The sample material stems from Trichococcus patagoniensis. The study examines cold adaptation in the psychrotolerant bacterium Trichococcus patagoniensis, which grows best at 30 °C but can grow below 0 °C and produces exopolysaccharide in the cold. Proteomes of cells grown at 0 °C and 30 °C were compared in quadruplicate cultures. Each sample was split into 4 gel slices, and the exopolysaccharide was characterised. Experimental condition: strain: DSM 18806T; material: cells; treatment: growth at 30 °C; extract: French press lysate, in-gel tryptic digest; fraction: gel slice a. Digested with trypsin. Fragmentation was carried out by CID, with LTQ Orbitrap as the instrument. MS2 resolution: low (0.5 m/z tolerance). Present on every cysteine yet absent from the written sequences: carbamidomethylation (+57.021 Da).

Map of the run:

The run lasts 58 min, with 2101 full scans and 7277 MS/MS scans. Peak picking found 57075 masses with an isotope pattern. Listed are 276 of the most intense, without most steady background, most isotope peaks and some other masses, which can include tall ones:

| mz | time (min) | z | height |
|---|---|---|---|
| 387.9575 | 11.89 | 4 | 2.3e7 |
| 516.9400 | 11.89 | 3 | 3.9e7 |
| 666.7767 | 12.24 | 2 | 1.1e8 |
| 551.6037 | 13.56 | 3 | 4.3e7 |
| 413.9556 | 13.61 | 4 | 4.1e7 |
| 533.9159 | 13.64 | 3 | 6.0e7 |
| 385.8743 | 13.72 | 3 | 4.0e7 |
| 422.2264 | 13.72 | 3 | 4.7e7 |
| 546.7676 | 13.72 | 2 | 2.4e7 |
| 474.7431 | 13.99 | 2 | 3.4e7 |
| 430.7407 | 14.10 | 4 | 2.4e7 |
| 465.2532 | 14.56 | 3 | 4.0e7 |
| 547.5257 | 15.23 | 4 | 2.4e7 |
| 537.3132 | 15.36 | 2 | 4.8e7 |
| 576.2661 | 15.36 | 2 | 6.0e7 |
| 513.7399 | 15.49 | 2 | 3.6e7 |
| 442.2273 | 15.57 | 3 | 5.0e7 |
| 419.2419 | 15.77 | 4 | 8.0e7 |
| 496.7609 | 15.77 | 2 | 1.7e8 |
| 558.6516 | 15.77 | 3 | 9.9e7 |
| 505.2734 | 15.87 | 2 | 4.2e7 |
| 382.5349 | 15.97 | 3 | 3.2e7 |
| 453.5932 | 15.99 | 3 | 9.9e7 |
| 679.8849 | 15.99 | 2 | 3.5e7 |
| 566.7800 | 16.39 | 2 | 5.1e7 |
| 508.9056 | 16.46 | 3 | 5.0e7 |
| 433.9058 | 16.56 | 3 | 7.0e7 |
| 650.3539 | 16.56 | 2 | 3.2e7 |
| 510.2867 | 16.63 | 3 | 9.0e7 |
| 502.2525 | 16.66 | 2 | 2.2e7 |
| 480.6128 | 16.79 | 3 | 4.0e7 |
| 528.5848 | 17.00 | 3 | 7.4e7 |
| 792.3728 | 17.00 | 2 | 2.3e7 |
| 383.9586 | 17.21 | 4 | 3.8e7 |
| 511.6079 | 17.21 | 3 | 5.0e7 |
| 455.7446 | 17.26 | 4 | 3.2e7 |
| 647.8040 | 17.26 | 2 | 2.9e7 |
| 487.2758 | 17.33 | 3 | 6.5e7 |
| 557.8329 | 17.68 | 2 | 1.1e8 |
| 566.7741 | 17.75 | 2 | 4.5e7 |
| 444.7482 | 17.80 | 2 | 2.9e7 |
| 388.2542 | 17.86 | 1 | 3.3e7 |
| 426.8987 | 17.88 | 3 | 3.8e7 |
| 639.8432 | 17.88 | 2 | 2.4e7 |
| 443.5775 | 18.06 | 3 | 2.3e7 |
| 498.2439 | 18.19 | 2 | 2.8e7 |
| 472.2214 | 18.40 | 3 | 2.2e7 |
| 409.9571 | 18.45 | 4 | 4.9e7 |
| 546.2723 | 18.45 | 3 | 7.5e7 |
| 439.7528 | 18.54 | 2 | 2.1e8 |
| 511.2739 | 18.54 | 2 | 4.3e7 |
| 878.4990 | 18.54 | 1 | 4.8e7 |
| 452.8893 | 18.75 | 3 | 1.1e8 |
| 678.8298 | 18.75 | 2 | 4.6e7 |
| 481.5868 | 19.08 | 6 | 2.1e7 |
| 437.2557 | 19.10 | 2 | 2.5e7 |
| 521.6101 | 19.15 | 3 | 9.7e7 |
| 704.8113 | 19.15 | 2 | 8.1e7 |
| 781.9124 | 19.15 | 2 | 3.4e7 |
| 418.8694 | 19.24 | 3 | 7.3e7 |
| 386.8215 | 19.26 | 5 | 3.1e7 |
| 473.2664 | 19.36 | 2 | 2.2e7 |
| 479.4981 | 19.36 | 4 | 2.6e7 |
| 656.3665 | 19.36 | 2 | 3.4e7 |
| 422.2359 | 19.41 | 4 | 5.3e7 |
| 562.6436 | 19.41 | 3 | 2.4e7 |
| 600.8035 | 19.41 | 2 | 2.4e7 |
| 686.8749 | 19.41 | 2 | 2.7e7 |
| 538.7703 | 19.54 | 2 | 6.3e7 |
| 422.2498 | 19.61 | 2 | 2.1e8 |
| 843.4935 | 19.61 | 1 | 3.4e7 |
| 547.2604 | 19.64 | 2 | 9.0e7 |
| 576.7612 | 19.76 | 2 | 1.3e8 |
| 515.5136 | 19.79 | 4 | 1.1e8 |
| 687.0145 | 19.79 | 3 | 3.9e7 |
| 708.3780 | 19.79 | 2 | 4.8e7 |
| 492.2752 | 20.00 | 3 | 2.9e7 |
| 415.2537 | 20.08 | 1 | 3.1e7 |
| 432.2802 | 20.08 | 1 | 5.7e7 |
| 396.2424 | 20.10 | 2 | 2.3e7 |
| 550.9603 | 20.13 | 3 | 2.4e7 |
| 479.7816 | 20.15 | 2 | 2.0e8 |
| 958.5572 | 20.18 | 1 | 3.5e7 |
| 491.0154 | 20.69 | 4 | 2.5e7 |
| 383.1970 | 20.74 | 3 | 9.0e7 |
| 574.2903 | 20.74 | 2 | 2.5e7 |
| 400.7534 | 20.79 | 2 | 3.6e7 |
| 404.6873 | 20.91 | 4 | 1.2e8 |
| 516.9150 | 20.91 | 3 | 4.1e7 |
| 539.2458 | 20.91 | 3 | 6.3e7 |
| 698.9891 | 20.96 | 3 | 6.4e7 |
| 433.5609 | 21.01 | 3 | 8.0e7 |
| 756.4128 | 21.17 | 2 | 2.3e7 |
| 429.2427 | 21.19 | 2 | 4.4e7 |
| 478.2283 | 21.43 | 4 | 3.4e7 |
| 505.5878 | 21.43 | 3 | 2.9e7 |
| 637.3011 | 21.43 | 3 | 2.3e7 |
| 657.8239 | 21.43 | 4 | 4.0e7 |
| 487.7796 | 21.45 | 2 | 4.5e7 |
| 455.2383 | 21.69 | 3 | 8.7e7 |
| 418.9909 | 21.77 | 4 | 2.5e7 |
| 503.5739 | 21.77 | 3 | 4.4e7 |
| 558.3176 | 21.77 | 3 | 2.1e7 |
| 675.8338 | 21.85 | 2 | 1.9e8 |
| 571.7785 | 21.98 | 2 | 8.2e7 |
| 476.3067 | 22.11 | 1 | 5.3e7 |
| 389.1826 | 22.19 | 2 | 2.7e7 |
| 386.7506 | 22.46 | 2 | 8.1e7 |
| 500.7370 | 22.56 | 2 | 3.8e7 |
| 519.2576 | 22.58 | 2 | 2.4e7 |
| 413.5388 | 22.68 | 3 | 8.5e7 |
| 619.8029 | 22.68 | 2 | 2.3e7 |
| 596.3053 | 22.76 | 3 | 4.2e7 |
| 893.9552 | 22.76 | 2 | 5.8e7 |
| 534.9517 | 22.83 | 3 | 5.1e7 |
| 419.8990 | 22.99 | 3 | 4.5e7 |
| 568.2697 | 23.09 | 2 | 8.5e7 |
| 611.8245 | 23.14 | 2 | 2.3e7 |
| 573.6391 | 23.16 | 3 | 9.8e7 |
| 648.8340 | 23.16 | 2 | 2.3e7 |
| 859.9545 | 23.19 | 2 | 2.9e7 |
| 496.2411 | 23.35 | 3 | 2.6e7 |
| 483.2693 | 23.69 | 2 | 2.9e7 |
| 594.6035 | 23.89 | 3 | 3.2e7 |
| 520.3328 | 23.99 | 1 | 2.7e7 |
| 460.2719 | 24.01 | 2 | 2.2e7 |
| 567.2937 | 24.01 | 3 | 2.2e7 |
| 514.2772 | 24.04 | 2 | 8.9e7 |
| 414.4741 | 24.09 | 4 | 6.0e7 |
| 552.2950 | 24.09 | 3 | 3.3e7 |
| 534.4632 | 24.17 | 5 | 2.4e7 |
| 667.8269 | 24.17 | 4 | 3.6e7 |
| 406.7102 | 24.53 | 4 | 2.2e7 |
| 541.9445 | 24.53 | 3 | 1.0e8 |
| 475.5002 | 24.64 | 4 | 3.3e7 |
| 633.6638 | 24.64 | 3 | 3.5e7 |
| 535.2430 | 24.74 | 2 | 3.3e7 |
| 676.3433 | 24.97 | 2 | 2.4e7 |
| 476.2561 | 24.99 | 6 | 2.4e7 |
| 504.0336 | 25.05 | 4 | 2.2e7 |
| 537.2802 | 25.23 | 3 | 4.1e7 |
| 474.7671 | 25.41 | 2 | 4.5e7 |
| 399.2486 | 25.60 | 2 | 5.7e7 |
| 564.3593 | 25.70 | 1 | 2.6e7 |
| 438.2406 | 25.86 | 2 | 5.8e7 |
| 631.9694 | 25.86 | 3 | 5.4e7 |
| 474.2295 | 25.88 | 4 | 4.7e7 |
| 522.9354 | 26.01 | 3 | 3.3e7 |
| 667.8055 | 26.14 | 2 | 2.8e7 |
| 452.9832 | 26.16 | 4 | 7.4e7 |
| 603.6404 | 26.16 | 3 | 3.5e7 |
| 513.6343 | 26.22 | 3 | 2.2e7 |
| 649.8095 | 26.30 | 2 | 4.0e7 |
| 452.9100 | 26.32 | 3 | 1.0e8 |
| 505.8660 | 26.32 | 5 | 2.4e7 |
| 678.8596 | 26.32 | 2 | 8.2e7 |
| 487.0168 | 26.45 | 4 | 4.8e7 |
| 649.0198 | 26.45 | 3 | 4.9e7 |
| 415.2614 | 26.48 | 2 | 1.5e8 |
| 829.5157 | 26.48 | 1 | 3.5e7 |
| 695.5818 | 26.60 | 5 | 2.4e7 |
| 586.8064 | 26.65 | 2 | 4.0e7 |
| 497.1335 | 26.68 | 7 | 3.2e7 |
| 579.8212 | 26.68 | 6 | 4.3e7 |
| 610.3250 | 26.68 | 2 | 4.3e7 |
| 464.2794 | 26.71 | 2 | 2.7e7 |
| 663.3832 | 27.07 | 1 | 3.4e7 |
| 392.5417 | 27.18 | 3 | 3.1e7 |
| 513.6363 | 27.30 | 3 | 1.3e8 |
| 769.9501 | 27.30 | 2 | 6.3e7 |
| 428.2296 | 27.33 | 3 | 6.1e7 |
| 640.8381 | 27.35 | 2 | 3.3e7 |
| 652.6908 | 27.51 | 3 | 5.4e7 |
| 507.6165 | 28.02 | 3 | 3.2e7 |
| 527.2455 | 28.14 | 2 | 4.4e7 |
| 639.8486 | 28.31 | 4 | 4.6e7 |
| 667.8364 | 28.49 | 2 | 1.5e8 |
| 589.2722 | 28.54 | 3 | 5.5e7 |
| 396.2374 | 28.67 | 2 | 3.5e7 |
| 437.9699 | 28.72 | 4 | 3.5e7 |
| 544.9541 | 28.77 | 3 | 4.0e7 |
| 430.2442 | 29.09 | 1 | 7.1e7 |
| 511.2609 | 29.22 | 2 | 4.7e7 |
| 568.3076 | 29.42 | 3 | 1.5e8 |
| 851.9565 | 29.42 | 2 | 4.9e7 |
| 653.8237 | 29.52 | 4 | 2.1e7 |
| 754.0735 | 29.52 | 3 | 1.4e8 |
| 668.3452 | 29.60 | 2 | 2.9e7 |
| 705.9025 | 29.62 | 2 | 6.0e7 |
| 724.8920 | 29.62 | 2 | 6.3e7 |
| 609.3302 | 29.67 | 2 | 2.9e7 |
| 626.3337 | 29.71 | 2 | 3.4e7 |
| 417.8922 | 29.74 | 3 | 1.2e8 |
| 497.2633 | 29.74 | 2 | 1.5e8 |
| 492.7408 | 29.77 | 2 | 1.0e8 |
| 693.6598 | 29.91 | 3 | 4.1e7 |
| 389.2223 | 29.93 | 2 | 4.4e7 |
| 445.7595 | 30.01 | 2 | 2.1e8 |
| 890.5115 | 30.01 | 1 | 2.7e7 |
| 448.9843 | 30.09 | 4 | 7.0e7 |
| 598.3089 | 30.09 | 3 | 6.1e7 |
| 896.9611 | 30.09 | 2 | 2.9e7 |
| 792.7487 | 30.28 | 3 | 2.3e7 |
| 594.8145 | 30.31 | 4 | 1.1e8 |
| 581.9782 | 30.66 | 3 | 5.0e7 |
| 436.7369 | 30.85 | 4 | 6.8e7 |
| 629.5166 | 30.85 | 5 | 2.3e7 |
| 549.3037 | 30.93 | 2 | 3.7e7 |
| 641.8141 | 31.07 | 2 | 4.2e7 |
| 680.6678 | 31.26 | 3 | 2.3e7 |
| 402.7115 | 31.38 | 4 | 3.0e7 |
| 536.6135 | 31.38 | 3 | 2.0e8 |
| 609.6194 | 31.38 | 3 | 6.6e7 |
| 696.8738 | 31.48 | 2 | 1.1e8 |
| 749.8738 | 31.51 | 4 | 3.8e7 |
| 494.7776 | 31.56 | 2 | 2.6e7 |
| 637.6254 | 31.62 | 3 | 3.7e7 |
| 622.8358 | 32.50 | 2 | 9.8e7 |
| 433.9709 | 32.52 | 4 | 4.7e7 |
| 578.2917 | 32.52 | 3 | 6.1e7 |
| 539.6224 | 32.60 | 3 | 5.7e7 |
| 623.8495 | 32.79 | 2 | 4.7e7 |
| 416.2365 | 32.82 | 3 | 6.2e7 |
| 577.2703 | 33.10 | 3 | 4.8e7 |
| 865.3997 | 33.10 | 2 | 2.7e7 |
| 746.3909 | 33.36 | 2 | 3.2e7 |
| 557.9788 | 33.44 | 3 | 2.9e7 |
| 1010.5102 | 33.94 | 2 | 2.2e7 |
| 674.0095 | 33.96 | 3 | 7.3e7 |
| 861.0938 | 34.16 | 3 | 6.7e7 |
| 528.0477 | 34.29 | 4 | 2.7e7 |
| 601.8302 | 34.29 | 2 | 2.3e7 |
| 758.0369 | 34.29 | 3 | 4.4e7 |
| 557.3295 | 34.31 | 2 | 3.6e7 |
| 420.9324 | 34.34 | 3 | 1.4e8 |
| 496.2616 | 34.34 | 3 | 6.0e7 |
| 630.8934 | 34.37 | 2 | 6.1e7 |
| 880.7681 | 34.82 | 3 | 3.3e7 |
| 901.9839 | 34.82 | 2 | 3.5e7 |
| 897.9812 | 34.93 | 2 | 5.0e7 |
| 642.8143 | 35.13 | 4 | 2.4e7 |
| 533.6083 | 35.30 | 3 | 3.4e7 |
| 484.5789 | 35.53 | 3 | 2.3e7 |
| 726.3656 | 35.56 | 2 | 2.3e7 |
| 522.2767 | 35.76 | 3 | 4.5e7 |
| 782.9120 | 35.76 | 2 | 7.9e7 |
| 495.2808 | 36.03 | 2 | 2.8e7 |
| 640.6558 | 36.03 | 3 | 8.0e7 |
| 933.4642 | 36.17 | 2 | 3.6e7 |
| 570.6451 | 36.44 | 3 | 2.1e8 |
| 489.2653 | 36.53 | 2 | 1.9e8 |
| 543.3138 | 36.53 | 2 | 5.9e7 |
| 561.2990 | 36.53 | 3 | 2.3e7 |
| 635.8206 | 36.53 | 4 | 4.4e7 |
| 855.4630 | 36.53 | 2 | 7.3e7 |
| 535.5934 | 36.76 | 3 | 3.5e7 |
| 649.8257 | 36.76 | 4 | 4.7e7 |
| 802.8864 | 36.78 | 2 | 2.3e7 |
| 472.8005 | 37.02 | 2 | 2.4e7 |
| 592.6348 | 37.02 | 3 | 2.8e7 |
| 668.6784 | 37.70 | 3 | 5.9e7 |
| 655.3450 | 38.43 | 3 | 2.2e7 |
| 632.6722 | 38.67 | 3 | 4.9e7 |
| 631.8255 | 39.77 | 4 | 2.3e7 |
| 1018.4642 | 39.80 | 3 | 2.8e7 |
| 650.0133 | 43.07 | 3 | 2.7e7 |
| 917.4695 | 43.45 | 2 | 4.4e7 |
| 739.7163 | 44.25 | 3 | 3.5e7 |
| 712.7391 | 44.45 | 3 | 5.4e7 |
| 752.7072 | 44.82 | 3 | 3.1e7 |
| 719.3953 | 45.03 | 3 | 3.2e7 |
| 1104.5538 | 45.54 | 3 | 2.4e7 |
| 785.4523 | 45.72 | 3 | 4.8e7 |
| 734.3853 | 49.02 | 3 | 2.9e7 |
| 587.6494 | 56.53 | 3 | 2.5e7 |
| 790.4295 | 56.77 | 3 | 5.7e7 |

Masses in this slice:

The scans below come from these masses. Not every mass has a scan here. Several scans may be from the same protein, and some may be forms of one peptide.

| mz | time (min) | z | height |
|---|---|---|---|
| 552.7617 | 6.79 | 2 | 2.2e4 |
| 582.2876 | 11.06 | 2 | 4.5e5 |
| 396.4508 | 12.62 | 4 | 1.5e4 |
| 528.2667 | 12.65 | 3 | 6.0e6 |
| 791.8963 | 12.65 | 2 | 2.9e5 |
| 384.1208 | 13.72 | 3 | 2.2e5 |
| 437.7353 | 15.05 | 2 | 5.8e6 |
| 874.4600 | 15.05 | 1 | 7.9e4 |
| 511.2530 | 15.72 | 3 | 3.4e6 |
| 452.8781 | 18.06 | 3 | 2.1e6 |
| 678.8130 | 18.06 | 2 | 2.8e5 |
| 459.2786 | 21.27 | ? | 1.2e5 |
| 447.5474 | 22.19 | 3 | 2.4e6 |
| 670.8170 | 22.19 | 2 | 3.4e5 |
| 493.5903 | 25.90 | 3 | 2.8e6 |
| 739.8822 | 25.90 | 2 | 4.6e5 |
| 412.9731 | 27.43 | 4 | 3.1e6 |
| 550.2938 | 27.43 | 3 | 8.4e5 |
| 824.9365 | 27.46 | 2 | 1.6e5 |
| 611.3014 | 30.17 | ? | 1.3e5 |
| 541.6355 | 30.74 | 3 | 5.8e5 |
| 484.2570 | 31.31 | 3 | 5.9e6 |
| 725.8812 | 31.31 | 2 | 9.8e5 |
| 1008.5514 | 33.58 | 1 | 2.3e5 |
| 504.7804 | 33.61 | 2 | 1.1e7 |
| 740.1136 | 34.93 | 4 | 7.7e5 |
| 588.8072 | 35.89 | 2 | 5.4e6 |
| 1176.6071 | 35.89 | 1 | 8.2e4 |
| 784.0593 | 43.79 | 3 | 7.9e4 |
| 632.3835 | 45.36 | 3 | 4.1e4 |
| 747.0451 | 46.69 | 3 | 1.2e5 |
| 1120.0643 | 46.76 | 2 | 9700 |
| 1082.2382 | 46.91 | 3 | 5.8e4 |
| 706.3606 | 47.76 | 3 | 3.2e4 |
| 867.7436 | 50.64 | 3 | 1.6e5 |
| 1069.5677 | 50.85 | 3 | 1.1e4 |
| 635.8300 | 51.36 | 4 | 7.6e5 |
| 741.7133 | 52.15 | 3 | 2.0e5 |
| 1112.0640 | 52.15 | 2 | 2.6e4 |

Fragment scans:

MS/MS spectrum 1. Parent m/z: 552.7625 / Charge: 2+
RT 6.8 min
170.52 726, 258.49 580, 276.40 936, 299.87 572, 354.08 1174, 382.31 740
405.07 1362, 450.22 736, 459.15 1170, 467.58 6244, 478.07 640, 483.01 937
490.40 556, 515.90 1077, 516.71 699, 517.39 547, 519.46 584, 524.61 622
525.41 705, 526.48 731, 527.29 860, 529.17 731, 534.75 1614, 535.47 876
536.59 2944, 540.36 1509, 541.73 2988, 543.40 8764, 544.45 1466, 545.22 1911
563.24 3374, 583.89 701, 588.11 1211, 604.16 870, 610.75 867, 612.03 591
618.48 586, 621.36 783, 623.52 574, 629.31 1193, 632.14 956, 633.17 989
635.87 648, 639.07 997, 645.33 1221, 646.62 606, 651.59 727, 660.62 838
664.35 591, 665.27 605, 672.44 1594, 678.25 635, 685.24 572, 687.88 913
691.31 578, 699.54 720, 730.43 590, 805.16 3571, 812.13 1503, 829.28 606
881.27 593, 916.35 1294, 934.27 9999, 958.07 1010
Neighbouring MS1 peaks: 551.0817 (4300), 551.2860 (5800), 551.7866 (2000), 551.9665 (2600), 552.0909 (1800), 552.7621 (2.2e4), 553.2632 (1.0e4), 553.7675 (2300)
Matches:
- AVENQSAEEK (confidence 99%)
Source protein: Valine--tRNA ligase (valS, A0A2T5IR62)
Assignments: 299.87 is b3, 405.07 is y3, 467.58 is y8^2+, 543.40 is p-H2O^2+, 545.22 is y5-H2O, 563.24 is y5, 612.03 is b6-NH3, 629.31 is b6, 691.31 is y6, 805.16 is y7, 812.13 is b8-NH3, 829.28 is b8, 916.35 is y8-H2O, 934.27 is y8

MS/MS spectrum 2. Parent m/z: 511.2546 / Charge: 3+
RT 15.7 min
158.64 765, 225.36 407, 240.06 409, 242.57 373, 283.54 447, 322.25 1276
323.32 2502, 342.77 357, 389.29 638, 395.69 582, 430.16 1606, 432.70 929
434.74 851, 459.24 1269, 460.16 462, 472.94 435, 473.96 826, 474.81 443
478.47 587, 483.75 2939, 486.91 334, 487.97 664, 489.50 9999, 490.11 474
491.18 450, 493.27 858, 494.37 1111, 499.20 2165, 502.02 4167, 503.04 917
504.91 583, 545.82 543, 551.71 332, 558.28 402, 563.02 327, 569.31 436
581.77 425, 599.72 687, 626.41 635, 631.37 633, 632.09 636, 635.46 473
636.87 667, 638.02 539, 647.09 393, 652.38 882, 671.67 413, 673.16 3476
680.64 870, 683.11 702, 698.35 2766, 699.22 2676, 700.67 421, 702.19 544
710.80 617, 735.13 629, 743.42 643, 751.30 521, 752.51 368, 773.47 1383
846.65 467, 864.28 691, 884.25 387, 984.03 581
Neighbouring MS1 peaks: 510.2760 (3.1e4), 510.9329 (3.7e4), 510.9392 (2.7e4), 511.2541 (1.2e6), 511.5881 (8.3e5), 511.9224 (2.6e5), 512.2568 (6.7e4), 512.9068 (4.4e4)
Matches: no peptide assigned

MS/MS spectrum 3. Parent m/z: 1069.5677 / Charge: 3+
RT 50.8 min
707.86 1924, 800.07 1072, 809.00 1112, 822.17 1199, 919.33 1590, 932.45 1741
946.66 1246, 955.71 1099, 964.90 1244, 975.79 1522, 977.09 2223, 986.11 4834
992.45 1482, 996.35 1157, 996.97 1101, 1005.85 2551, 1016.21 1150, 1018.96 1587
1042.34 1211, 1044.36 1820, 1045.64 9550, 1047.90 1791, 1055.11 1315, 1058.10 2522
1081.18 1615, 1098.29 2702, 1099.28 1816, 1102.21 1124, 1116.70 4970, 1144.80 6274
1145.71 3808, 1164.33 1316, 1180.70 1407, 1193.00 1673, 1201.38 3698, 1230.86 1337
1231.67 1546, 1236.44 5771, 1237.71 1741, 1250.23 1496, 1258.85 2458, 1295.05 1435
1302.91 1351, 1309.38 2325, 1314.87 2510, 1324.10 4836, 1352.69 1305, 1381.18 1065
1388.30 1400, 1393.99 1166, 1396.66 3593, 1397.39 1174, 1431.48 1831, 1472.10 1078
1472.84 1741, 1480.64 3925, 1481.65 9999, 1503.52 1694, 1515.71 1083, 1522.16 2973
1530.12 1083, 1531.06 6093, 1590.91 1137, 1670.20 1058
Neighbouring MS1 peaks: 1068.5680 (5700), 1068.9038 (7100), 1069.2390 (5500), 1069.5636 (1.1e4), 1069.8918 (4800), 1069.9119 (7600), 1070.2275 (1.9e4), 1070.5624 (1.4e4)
Matches:
- TVTLPLVNREIPVIADDYVEM[+15.9949]DFGTGVVK (confidence 99%)
Source protein: Valine--tRNA ligase (valS, A0A2T5IR62)
Assignments: 809.00 is b15^2+, 822.17 is y8, 986.11 is y18^2+, 1005.85 is b18^2+, 1042.34 is y19^2+, 1055.11 is b19^2+, 1098.29 is y10, 1099.28 is y10 isotope, 1193.00 is b21^2+, 1236.44 is b11, 1324.10 is b23^2+, 1352.69 is b24^2+, 1396.66 is y25^2+, 1431.48 is b26^2+, 1472.10 is b27-H2O^2+, 1481.65 is b27^2+, 1503.52 is y27^2+, 1531.06 is b28^2+

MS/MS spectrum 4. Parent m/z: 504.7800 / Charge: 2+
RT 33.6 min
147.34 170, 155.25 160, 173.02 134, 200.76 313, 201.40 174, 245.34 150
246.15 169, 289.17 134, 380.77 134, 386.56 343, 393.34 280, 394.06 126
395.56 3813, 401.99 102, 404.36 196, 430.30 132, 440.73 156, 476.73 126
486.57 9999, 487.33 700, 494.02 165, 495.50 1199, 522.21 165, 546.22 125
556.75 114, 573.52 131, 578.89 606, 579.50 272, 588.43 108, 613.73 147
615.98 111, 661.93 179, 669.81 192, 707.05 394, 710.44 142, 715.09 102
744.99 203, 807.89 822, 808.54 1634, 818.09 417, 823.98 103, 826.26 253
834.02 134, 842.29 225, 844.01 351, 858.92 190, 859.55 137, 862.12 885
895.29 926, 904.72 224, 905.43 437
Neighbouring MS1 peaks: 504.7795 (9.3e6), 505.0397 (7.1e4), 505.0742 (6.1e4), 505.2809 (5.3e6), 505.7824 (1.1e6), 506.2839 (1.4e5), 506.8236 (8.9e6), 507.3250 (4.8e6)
Matches:
- ISTQWFVK (confidence 99%)
Source protein: Valine--tRNA ligase (valS, A0A2T5IR62)
Assignments: 200.76 is b2, 395.56 is y6-H2O^2+, 495.50 is p-H2O^2+, 707.05 is y5, 744.99 is b6-H2O, 808.54 is y6, 862.12 is b7, 895.29 is y7

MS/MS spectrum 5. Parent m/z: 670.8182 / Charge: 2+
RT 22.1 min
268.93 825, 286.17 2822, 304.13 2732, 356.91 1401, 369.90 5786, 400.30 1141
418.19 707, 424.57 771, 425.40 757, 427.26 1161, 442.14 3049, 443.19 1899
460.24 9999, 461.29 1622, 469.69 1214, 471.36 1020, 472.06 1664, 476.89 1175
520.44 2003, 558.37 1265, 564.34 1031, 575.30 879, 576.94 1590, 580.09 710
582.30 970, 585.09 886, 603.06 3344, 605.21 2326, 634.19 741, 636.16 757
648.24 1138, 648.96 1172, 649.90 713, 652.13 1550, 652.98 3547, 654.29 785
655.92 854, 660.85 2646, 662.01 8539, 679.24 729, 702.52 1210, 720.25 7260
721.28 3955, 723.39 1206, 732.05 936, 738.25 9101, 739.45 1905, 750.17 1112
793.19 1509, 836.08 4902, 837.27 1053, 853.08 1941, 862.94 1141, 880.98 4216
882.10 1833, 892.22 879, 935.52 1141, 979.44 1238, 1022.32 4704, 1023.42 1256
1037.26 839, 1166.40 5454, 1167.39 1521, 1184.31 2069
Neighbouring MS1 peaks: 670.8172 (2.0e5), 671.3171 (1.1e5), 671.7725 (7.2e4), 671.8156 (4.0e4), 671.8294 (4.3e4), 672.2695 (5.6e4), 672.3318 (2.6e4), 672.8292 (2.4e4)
Matches:
- MGISVDYDRER (confidence 99%)
Source protein: Valine--tRNA ligase (valS, A0A2T5IR62)
Assignments: 304.13 is y2, 369.90 is y5^2+, 418.19 is y6-H2O^2+, 427.26 is y6^2+, 460.24 is y3, 461.29 is y3 isotope, 476.89 is y7^2+, 520.44 is y8^2+, 575.30 is y4, 576.94 is y9^2+, 585.09 is b6-H2O, 603.06 is b6, 605.21 is y10^2+, 662.01 is p-H2O^2+, 738.25 is y5, 739.45 is y5 isotope, 853.08 is y6, 1037.26 is b9, 1166.40 is b10, 1167.39 is b10 isotope

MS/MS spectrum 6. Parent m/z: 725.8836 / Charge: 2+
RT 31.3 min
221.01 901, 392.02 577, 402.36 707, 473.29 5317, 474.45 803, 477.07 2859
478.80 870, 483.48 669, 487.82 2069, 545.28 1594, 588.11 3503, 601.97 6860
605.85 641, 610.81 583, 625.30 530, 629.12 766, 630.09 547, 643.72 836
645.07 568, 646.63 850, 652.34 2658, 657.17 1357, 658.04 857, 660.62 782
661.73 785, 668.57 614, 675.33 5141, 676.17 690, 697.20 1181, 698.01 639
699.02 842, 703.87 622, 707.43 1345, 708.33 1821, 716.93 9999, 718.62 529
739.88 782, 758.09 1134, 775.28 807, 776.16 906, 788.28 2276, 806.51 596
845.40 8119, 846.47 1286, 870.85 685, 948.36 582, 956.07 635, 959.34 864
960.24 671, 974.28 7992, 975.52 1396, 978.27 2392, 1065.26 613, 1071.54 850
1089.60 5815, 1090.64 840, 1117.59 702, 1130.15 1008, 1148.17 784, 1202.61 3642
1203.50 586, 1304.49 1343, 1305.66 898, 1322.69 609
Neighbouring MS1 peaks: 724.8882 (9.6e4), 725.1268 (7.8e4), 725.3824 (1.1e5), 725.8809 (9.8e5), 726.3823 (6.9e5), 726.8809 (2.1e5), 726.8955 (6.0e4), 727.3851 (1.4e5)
Matches:
- FTLDEGLSDAVRK (confidence 99%)
Source protein: Valine--tRNA ligase (valS, A0A2T5IR62)
Assignments: 221.01 is a2, 402.36 is y3, 473.29 is y4, 474.45 is y4 isotope, 477.07 is b4, 478.80 is y9-H2O^2+, 487.82 is y9^2+, 545.28 is y10^2+, 588.11 is y5, 601.97 is y11^2+, 645.07 is b6-H2O, 652.34 is y12^2+, 657.17 is y6-H2O, 675.33 is y6, 676.17 is y6 isotope, 716.93 is p-H2O^2+, 758.09 is b7-H2O, 776.16 is b7, 788.28 is y7, 845.40 is y8, 846.47 is y8 isotope, 974.28 is y9, 978.27 is b9, 1071.54 is y10-H2O, 1089.60 is y10, 1090.64 is y10 isotope, 1202.61 is y11, 1203.50 is y11 isotope, 1304.49 is b12, 1305.66 is b12 isotope

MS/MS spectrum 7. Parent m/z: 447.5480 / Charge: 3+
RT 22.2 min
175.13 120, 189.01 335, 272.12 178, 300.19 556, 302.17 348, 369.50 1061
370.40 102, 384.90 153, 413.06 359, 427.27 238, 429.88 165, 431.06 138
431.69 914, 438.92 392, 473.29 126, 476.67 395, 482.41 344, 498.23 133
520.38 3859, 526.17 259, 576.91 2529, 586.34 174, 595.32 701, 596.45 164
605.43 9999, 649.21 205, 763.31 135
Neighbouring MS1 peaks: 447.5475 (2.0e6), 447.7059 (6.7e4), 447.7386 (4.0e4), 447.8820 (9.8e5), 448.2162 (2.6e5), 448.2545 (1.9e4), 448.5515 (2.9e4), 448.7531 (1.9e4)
The same neutral mass as scan 5, in a different charge state and at about the same time. Shared peaks include scan 5's y5^2+, y6^2+, y7^2+, y8^2+, y9^2+ and y10^2+.
Matches:
- MGISVDYDRER (confidence 99%)
Source protein: Valine--tRNA ligase (valS, A0A2T5IR62)
Assignments: 189.01 is b2, 369.50 is y5^2+, 427.27 is y6^2+, 476.67 is y7^2+, 520.38 is y8^2+, 576.91 is y9^2+, 605.43 is y10^2+

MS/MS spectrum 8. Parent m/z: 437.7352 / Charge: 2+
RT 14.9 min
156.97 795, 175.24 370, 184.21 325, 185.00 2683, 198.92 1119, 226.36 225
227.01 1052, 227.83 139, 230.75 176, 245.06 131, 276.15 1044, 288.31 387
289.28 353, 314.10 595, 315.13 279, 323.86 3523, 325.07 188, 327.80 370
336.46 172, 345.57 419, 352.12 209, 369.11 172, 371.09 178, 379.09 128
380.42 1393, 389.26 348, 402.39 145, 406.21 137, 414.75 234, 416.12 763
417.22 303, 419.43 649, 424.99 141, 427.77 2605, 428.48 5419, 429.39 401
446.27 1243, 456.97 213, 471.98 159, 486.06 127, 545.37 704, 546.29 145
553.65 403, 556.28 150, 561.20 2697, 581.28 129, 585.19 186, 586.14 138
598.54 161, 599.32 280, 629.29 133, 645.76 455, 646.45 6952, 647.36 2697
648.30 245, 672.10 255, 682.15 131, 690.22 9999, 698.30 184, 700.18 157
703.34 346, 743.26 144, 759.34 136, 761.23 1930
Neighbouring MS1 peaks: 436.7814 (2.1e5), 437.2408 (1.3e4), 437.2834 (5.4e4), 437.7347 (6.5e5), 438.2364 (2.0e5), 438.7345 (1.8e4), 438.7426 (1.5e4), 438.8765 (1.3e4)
Matches:
- LAEDGLTR (confidence 99%)
Source protein: Valine--tRNA ligase (valS, A0A2T5IR62)
Assignments: 185.00 is b2, 276.15 is y2, 314.10 is b3, 345.57 is y6^2+, 389.26 is y3, 428.48 is p-H2O^2+, 446.27 is y4, 561.20 is y5, 599.32 is b6, 690.22 is y6, 761.23 is y7

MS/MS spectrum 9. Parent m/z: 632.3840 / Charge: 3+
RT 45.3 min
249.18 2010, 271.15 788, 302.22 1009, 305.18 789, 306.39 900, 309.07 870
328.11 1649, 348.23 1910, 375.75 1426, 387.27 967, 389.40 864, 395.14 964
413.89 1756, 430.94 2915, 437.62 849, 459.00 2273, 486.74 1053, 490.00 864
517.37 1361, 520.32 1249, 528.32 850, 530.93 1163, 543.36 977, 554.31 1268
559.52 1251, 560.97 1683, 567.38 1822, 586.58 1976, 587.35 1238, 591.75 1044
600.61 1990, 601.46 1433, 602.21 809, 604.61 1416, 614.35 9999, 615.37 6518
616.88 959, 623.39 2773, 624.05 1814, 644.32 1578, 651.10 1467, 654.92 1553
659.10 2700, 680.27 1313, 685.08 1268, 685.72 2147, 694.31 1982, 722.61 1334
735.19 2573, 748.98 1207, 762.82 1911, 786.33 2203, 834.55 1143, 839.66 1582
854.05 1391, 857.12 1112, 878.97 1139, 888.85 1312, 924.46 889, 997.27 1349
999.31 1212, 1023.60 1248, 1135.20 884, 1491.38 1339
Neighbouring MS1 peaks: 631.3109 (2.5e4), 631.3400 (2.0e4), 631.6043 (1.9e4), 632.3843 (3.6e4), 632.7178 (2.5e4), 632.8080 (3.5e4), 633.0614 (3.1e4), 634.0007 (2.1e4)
Matches: unknown

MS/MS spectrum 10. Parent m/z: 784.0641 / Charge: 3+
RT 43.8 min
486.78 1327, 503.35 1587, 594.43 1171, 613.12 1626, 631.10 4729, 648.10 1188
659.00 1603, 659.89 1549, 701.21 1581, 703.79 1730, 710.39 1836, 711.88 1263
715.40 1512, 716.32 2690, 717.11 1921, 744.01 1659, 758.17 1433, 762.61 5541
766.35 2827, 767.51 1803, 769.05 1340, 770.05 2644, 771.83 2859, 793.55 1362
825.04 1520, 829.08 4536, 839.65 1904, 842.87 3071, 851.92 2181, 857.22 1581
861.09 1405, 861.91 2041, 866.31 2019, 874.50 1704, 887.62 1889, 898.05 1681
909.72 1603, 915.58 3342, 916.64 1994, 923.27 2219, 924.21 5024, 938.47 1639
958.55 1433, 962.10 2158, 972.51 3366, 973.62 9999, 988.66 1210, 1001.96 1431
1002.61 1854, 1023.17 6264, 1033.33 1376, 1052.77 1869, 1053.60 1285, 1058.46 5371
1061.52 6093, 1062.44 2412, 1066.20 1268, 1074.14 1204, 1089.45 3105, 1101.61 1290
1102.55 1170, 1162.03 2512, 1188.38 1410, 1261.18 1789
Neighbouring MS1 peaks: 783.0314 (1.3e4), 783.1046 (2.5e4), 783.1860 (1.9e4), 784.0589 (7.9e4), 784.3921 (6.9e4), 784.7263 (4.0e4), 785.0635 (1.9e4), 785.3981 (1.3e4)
Matches:
- NIFMAADQAAEVSDADVVVVASK (confidence 99%)
Source protein: DhaL domain-containing protein (C8U37_12628, A0A2T5IAE7)
Assignments: 631.10 is b12^2+, 648.10 is b6, 659.00 is y13^2+, 701.21 is y7, 825.04 is b16^2+, 851.92 is y17^2+, 924.21 is b18^2+, 962.10 is b9, 973.62 is b19^2+, 1023.17 is b20^2+, 1033.33 is b10, 1061.52 is y21^2+, 1089.45 is y11, 1188.38 is y12, 1261.18 is b12

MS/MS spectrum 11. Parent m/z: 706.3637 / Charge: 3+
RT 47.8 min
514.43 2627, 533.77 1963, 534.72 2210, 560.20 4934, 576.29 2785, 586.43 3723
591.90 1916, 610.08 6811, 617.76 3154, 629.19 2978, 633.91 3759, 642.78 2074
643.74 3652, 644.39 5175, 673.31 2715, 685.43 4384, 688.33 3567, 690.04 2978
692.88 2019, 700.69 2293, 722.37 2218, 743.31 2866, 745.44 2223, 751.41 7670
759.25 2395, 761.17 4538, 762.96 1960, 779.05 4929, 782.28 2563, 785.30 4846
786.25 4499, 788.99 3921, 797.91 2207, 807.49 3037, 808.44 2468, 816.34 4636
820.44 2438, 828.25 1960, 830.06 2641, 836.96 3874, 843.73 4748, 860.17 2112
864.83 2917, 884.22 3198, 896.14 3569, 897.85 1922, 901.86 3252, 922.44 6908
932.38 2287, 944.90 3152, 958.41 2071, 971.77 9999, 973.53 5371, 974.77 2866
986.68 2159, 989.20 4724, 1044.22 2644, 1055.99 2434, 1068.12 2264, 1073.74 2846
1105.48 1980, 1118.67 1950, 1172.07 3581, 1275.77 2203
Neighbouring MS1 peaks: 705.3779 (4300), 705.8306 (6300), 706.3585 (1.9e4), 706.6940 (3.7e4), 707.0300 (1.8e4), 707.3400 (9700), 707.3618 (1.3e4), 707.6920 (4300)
Matches:
- ANMTAELENVVSGQITNAVR (confidence 90%)
Source protein: DhaL domain-containing protein (C8U37_12628, A0A2T5IAE7)
Assignments: 560.20 is y5, 673.31 is y6, 700.69 is p-H2O^3+, 830.06 is b16^2+, 922.44 is b18^2+

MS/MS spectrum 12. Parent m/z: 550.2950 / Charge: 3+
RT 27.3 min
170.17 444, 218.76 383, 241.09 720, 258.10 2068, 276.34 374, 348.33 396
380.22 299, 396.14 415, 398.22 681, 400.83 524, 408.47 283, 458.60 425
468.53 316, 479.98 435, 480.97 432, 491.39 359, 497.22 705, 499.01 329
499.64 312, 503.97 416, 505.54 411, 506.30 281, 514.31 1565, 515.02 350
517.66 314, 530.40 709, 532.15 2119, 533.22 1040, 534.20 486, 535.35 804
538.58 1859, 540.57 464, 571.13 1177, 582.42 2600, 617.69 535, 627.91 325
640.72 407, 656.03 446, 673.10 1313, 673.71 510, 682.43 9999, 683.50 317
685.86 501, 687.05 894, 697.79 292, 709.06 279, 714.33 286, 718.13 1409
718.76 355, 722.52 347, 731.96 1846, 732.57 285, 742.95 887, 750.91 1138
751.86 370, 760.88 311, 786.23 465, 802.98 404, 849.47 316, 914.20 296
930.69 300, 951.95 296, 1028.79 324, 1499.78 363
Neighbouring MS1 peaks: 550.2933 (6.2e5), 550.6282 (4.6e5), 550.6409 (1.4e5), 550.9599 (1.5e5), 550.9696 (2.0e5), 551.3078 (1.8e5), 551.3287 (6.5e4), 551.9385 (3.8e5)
Matches:
- WVEAGLFKPSGDKSK (confidence 99%)
Source protein: Valine--tRNA ligase (valS, A0A2T5IR62)
Assignments: 258.10 is a2, 497.22 is y9^2+, 515.02 is b9^2+, 582.42 is y11^2+, 682.43 is y13^2+, 718.13 is y7, 731.96 is y14^2+, 742.95 is b14-H2O^2+

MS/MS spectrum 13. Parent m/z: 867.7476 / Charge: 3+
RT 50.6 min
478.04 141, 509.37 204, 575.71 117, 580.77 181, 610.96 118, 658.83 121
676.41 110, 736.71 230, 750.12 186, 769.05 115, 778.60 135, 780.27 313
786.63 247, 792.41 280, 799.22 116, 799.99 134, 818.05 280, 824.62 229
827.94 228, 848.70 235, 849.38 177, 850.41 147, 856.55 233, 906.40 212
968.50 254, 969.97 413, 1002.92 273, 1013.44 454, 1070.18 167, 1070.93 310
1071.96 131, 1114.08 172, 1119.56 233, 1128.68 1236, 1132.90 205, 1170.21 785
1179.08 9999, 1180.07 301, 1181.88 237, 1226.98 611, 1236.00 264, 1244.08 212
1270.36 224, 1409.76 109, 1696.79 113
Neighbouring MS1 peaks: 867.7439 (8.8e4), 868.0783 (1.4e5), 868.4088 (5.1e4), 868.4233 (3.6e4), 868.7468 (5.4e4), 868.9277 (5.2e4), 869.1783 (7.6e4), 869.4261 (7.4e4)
Matches:
- MITDDSEIVTIIFGEDSDEKESK (confidence 99%)
Source protein: DhaL domain-containing protein (C8U37_12628, A0A2T5IAE7)
Assignments: 786.63 is y21^3+, 792.41 is b7, 969.97 is y17^2+, 1013.44 is y18^2+, 1070.93 is y19^2+, 1119.56 is y20-H2O^2+, 1128.68 is y20^2+, 1170.21 is y21-H2O^2+, 1179.08 is y21^2+, 1270.36 is y11, 1696.79 is y15

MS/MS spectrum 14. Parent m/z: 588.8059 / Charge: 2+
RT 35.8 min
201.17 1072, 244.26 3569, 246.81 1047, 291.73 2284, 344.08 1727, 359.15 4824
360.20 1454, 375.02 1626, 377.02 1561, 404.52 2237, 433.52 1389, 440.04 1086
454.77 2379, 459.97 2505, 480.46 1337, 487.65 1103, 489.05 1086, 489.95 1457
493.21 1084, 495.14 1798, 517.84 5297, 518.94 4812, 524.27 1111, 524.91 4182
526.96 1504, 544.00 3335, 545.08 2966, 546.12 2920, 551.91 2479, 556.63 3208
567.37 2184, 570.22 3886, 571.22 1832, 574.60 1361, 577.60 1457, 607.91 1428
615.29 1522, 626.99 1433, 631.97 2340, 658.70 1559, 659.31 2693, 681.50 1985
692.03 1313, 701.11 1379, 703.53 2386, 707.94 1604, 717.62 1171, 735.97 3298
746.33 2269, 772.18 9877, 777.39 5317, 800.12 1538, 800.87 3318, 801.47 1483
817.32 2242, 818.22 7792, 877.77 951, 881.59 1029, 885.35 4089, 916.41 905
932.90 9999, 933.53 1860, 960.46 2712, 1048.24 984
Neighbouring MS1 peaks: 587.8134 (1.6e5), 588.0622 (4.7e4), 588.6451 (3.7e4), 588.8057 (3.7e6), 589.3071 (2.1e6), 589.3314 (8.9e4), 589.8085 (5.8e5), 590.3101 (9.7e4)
Matches:
- GAYIINWDPK (confidence 99%)
Source protein: Valine--tRNA ligase (valS, A0A2T5IR62)
Assignments: 244.26 is y2, 359.15 is y3, 360.20 is y3 isotope, 377.02 is a4, 524.91 is y8^2+, 631.97 is b6, 659.31 is y5, 772.18 is y6, 818.22 is b7, 885.35 is y7, 1048.24 is y8

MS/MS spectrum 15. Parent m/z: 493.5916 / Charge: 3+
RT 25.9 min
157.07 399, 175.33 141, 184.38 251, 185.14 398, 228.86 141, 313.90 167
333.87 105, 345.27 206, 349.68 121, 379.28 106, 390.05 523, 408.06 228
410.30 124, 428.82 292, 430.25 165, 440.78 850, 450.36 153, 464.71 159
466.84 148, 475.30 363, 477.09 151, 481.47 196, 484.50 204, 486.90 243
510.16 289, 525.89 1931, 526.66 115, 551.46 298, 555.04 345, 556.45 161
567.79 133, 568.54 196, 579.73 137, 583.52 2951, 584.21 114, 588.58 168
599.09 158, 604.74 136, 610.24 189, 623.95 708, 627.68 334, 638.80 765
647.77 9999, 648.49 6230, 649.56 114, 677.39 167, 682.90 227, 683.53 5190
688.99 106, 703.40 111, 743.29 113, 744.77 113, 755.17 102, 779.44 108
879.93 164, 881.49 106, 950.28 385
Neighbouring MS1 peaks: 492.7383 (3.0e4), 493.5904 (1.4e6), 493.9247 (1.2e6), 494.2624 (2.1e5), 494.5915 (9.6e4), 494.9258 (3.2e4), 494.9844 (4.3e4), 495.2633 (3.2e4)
Matches:
- LAEDGLTRYDLGR (confidence 99%)
Source protein: Valine--tRNA ligase (valS, A0A2T5IR62)
Assignments: 185.14 is b2, 345.27 is y3, 428.82 is b8^2+, 440.78 is y7^2+, 510.16 is b9^2+, 525.89 is y9^2+, 583.52 is y10^2+, 638.80 is y11-H2O^2+, 647.77 is y11^2+, 683.53 is y12^2+

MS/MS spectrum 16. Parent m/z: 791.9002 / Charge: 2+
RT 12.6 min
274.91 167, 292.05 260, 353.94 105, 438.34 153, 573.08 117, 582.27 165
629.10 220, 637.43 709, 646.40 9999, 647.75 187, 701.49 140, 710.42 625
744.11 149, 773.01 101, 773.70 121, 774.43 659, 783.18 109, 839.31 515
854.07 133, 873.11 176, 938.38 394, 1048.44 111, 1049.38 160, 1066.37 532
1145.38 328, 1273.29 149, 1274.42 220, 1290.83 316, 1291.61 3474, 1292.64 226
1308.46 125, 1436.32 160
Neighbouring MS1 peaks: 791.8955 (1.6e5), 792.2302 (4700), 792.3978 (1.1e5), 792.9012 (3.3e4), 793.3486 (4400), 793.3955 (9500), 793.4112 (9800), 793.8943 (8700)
Matches:
- YQPQQVESGKYQK (confidence 99%)
Source protein: Valine--tRNA ligase (valS, A0A2T5IR62)
Assignments: 292.05 is b2, 637.43 is y11-H2O^2+, 646.40 is y11^2+, 839.31 is y7, 938.38 is y8, 1066.37 is y9, 1145.38 is b10, 1274.42 is y11-NH3, 1291.61 is y11, 1292.64 is y11 isotope, 1308.46 is b11

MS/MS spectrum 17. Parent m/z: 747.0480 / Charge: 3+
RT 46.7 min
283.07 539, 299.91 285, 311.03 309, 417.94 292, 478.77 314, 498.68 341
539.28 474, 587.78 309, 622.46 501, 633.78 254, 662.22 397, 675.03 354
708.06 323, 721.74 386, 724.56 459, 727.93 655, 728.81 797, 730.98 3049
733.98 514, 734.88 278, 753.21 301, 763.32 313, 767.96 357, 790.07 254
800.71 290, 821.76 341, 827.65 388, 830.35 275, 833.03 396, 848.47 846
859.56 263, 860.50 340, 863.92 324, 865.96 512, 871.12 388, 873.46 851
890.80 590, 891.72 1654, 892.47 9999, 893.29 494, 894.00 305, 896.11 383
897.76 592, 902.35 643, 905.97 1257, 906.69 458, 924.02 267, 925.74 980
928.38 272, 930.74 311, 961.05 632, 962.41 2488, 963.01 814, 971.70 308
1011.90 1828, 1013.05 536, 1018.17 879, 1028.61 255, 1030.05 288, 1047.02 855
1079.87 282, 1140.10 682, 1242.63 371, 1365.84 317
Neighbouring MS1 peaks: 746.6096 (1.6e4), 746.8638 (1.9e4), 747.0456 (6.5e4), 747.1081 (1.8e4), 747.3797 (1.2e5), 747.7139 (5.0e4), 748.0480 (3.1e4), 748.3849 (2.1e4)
Matches:
- DTVIDGLAITKDDFM[+15.9949]GIVDGK (confidence 99%)
Source protein: DhaL domain-containing protein (C8U37_12628, A0A2T5IAE7)
Assignments: 727.93 is y13^2+, 763.32 is y14^2+, 848.47 is y16^2+, 905.97 is y17^2+, 961.05 is b18^2+, 962.41 is y18^2+, 1011.90 is y19^2+, 1018.17 is b19^2+, 1047.02 is b20^2+, 1242.63 is b12

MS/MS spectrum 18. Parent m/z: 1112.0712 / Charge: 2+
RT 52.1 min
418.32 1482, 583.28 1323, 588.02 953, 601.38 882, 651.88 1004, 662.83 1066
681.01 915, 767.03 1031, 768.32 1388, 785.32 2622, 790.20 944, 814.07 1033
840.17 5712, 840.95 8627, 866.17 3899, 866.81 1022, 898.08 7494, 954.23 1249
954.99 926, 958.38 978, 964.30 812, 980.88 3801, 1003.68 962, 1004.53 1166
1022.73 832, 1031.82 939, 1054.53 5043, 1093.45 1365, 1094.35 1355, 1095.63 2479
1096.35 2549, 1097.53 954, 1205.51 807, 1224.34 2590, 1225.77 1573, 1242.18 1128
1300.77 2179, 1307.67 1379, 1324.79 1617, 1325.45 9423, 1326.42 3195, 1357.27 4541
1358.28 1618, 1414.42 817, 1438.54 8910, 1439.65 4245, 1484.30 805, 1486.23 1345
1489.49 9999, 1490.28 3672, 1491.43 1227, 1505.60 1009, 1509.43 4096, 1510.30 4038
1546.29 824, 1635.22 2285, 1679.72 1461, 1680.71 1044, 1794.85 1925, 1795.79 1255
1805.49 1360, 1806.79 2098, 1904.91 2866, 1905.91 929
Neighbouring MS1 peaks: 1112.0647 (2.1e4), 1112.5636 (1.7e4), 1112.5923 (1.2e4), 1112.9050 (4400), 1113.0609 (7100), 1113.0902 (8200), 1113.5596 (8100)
Matches:
- DTVIDGLAITKDDFMGIVDGK (confidence 99%)
Source protein: DhaL domain-containing protein (C8U37_12628, A0A2T5IAE7)
Assignments: 583.28 is b6-H2O, 588.02 is y6, 767.03 is b8-H2O, 785.32 is b8, 840.17 is y16^2+, 866.17 is y8, 898.08 is y17^2+ or b9, 954.23 is y18^2+, 964.30 is y9-NH3, 1054.53 is y20^2+, 1096.35 is y10, 1097.53 is y10 isotope, 1224.34 is y11, 1325.45 is y12, 1326.42 is y12 isotope, 1357.27 is b13, 1358.28 is b13 isotope, 1438.54 is y13, 1439.65 is y13 isotope, 1509.43 is y14, 1510.30 is y14 isotope, 1679.72 is y16, 1680.71 is y16 isotope, 1794.85 is y17, 1795.79 is y17 isotope, 1805.49 is b17, 1904.91 is b18, 1905.91 is b18 isotope

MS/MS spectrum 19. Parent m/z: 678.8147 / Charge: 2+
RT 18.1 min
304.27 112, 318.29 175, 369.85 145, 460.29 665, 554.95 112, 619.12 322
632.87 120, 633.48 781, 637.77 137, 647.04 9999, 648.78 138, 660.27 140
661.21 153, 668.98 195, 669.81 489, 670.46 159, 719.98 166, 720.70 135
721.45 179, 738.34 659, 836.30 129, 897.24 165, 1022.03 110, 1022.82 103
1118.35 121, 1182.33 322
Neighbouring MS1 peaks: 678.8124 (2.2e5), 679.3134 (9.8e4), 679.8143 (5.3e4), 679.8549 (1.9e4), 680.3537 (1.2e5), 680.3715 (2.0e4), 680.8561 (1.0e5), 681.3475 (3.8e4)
Relative to scan 5, this peptide measures about 15.99 Da heavier. The peaks in common include scan 5's y3 and y5. Shifted by that mass: that scan's b6 to 619.12, b10 to 1182.33.
Matches:
- M[+15.9949]GISVDYDRER (confidence 99%)
Source protein: Valine--tRNA ligase (valS, A0A2T5IR62)
Assignments: 460.29 is y3, 619.12 is b6, 669.81 is p-H2O^2+, 738.34 is y5, 1182.33 is b10

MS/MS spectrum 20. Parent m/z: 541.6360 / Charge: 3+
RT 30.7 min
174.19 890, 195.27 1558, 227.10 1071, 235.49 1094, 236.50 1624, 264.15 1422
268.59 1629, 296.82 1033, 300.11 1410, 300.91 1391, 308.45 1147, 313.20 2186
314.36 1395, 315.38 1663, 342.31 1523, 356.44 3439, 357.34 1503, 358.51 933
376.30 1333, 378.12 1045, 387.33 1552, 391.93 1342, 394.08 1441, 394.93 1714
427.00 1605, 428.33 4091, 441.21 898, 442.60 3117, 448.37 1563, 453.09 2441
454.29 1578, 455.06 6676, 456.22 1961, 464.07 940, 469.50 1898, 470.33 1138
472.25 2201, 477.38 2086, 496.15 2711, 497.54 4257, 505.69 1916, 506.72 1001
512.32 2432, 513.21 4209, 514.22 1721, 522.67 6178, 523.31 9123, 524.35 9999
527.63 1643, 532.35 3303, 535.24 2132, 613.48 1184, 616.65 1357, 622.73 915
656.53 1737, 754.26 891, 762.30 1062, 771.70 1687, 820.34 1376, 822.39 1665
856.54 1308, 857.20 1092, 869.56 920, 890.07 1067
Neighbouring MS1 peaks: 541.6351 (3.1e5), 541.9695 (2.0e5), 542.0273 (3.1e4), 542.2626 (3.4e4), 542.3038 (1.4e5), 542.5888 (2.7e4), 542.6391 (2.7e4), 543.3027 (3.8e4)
Matches: unassigned

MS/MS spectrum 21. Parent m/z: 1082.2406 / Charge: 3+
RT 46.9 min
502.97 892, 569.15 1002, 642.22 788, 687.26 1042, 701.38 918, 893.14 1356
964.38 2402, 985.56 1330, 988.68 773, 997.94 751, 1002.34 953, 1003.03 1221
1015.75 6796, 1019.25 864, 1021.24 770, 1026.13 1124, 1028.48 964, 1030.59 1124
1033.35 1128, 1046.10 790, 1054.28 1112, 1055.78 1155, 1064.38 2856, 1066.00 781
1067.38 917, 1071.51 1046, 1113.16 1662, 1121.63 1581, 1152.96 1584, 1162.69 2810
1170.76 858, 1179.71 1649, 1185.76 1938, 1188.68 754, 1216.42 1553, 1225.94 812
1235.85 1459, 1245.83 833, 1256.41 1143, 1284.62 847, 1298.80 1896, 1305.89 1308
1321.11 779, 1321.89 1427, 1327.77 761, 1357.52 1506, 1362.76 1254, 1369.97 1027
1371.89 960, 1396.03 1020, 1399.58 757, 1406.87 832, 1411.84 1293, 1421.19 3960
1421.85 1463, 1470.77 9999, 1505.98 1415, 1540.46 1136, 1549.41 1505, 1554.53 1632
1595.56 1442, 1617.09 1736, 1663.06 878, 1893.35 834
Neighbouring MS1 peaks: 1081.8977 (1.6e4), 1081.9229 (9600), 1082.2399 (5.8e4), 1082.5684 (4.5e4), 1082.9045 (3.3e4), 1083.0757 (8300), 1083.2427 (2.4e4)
Matches:
- TIILPNNKNIFMAADQAAEVSDADVVVVASK picked at isotope +1 (confidence 75%)
- TIILPNNKNIFMAADQ[+0.9840]AAEVSDADVVVVASK (confidence 5%)
The extra dalton could be deamidation or an isotope peak.
Source protein: DhaL domain-containing protein (C8U37_12628, A0A2T5IAE7), if the peptide is right
Assignments, taking the likeliest candidate: 701.38 is y7, 893.14 is b16^2+, 964.38 is b18^2+, 985.56 is y10-NH3, 988.68 is y20^2+, 1002.34 is y10, 1028.48 is b19^2+, 1071.51 is y11-H2O, 1121.63 is b10 or b21^2+, 1188.68 is y12, 1321.89 is b25^2+, 1399.58 is b12, 1411.84 is b27-H2O^2+, 1421.19 is b27^2+, 1470.77 is b13, 1505.98 is b29^2+, 1540.46 is b30-H2O^2+, 1549.41 is b30^2+

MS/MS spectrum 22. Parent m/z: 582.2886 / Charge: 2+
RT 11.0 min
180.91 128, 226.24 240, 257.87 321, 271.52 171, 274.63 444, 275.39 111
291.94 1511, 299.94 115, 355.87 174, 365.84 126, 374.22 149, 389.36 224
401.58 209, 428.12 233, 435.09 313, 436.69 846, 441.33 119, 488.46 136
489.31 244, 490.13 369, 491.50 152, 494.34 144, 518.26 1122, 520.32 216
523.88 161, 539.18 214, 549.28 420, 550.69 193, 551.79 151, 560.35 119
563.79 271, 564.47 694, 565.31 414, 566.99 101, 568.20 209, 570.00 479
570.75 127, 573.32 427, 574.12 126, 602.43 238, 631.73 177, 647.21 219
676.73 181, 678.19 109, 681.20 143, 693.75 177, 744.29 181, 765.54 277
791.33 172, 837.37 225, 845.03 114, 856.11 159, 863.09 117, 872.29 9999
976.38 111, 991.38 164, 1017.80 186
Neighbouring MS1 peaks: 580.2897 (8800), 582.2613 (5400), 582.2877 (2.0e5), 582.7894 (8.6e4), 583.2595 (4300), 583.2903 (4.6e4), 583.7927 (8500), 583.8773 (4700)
Compared with scan 16, this peptide measures about 419.22 Da lighter. Recurring here: scan 16's b2. Moved by the same mass, divided by the ion's charge: scan 16's y9 to 647.21 (y6 here), y11 to 872.29 (y8 here), y11^2+ to 436.69 (y8^2+ here).
Matches:
- YQPQQVESGK (confidence 95%)
Source protein: Valine--tRNA ligase (valS, A0A2T5IR62)
Assignments: 291.94 is b2, 436.69 is y8^2+, 489.31 is a4, 573.32 is p-H2O^2+, 647.21 is y6, 872.29 is y8

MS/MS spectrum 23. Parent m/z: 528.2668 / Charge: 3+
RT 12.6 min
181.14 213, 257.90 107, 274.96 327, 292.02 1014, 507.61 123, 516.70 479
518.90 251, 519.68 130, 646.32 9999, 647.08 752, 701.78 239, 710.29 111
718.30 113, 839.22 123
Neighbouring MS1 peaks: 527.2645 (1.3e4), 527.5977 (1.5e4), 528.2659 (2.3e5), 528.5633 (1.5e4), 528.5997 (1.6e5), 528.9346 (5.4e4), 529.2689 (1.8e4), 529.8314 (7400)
The same neutral mass as scan 16, at another charge and at about the same time. Recurring here: scan 16's b2, y7 and y11^2+.
Matches:
- YQPQQVESGKYQK (confidence 90%)
Source protein: Valine--tRNA ligase (valS, A0A2T5IR62)
Assignments: 292.02 is b2, 646.32 is y11^2+, 710.29 is y6, 839.22 is y7

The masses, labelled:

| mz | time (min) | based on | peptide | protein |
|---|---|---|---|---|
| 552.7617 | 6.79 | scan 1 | AVENQSAEEK | valS |
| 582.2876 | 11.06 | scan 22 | YQPQQVESGK | valS |
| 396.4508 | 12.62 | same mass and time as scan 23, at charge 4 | YQPQQVESGKYQK | valS |
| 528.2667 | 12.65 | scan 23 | YQPQQVESGKYQK | valS |
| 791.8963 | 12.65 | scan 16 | YQPQQVESGKYQK | valS |
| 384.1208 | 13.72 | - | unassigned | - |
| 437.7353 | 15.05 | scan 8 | LAEDGLTR | valS |
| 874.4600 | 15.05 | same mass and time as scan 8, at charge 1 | LAEDGLTR | valS |
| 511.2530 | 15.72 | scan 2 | unassigned | - |
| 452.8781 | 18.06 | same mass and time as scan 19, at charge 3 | M[+15.9949]GISVDYDRER | valS |
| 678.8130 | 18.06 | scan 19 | M[+15.9949]GISVDYDRER | valS |
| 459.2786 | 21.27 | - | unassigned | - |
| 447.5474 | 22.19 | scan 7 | MGISVDYDRER | valS |
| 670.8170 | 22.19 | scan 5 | MGISVDYDRER | valS |
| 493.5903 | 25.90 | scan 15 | LAEDGLTRYDLGR | valS |
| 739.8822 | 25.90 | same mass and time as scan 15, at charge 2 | LAEDGLTRYDLGR | valS |
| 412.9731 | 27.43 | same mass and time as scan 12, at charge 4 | WVEAGLFKPSGDKSK | valS |
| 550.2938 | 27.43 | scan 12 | WVEAGLFKPSGDKSK | valS |
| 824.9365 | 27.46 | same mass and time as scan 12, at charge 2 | WVEAGLFKPSGDKSK | valS |
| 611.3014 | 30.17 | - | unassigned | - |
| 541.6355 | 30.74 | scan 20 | unassigned | - |
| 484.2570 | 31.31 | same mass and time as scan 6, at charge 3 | FTLDEGLSDAVRK | valS |
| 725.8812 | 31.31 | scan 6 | FTLDEGLSDAVRK | valS |
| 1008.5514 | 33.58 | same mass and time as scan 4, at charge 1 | ISTQWFVK | valS |
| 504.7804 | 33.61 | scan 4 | ISTQWFVK | valS |
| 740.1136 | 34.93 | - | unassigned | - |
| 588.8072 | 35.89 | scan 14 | GAYIINWDPK | valS |
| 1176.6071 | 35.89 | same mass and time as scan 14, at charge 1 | GAYIINWDPK | valS |
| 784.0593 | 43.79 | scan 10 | NIFMAADQAAEVSDADVVVVASK | DhaL domain-containing protein (A0A2T5IAE7) |
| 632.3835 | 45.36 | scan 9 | unassigned | - |
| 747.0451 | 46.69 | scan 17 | DTVIDGLAITKDDFM[+15.9949]GIVDGK | DhaL domain-containing protein (A0A2T5IAE7) |
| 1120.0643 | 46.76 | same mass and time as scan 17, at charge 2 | DTVIDGLAITKDDFM[+15.9949]GIVDGK | DhaL domain-containing protein (A0A2T5IAE7) |
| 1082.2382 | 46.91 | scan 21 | TIILPNNKNIFMAADQAAEVSDADVVVVASK picked at isotope +1 (uncertain) | DhaL domain-containing protein (A0A2T5IAE7), if the peptide is right |
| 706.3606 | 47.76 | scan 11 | ANMTAELENVVSGQITNAVR | DhaL domain-containing protein (A0A2T5IAE7) |
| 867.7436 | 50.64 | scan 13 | MITDDSEIVTIIFGEDSDEKESK | DhaL domain-containing protein (A0A2T5IAE7) |
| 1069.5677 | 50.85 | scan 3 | TVTLPLVNREIPVIADDYVEM[+15.9949]DFGTGVVK | valS |
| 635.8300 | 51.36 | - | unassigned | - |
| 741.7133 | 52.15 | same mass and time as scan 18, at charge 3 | DTVIDGLAITKDDFMGIVDGK | DhaL domain-containing protein (A0A2T5IAE7) |
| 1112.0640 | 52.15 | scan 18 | DTVIDGLAITKDDFMGIVDGK | DhaL domain-containing protein (A0A2T5IAE7) |

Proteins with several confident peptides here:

- Scans 1, 3, 4, 5, 6, 7, 8, 12, 14, 15, 16, 19, 22 and 23: 11 peptides of Valine--tRNA ligase (valS, A0A2T5IR62). These scans cover residues 11-38, 100-112, 137-160, 174-183, 248-276, 359-366 and 374-383 of its 882 residues.
- Scans 10, 11, 13, 17 and 18: 4 peptides of DhaL domain-containing protein (C8U37_12628, A0A2T5IAE7). These scans cover residues 398-420, 443-483 and 502-524 of its 556 residues. Scan 21 may belong here too.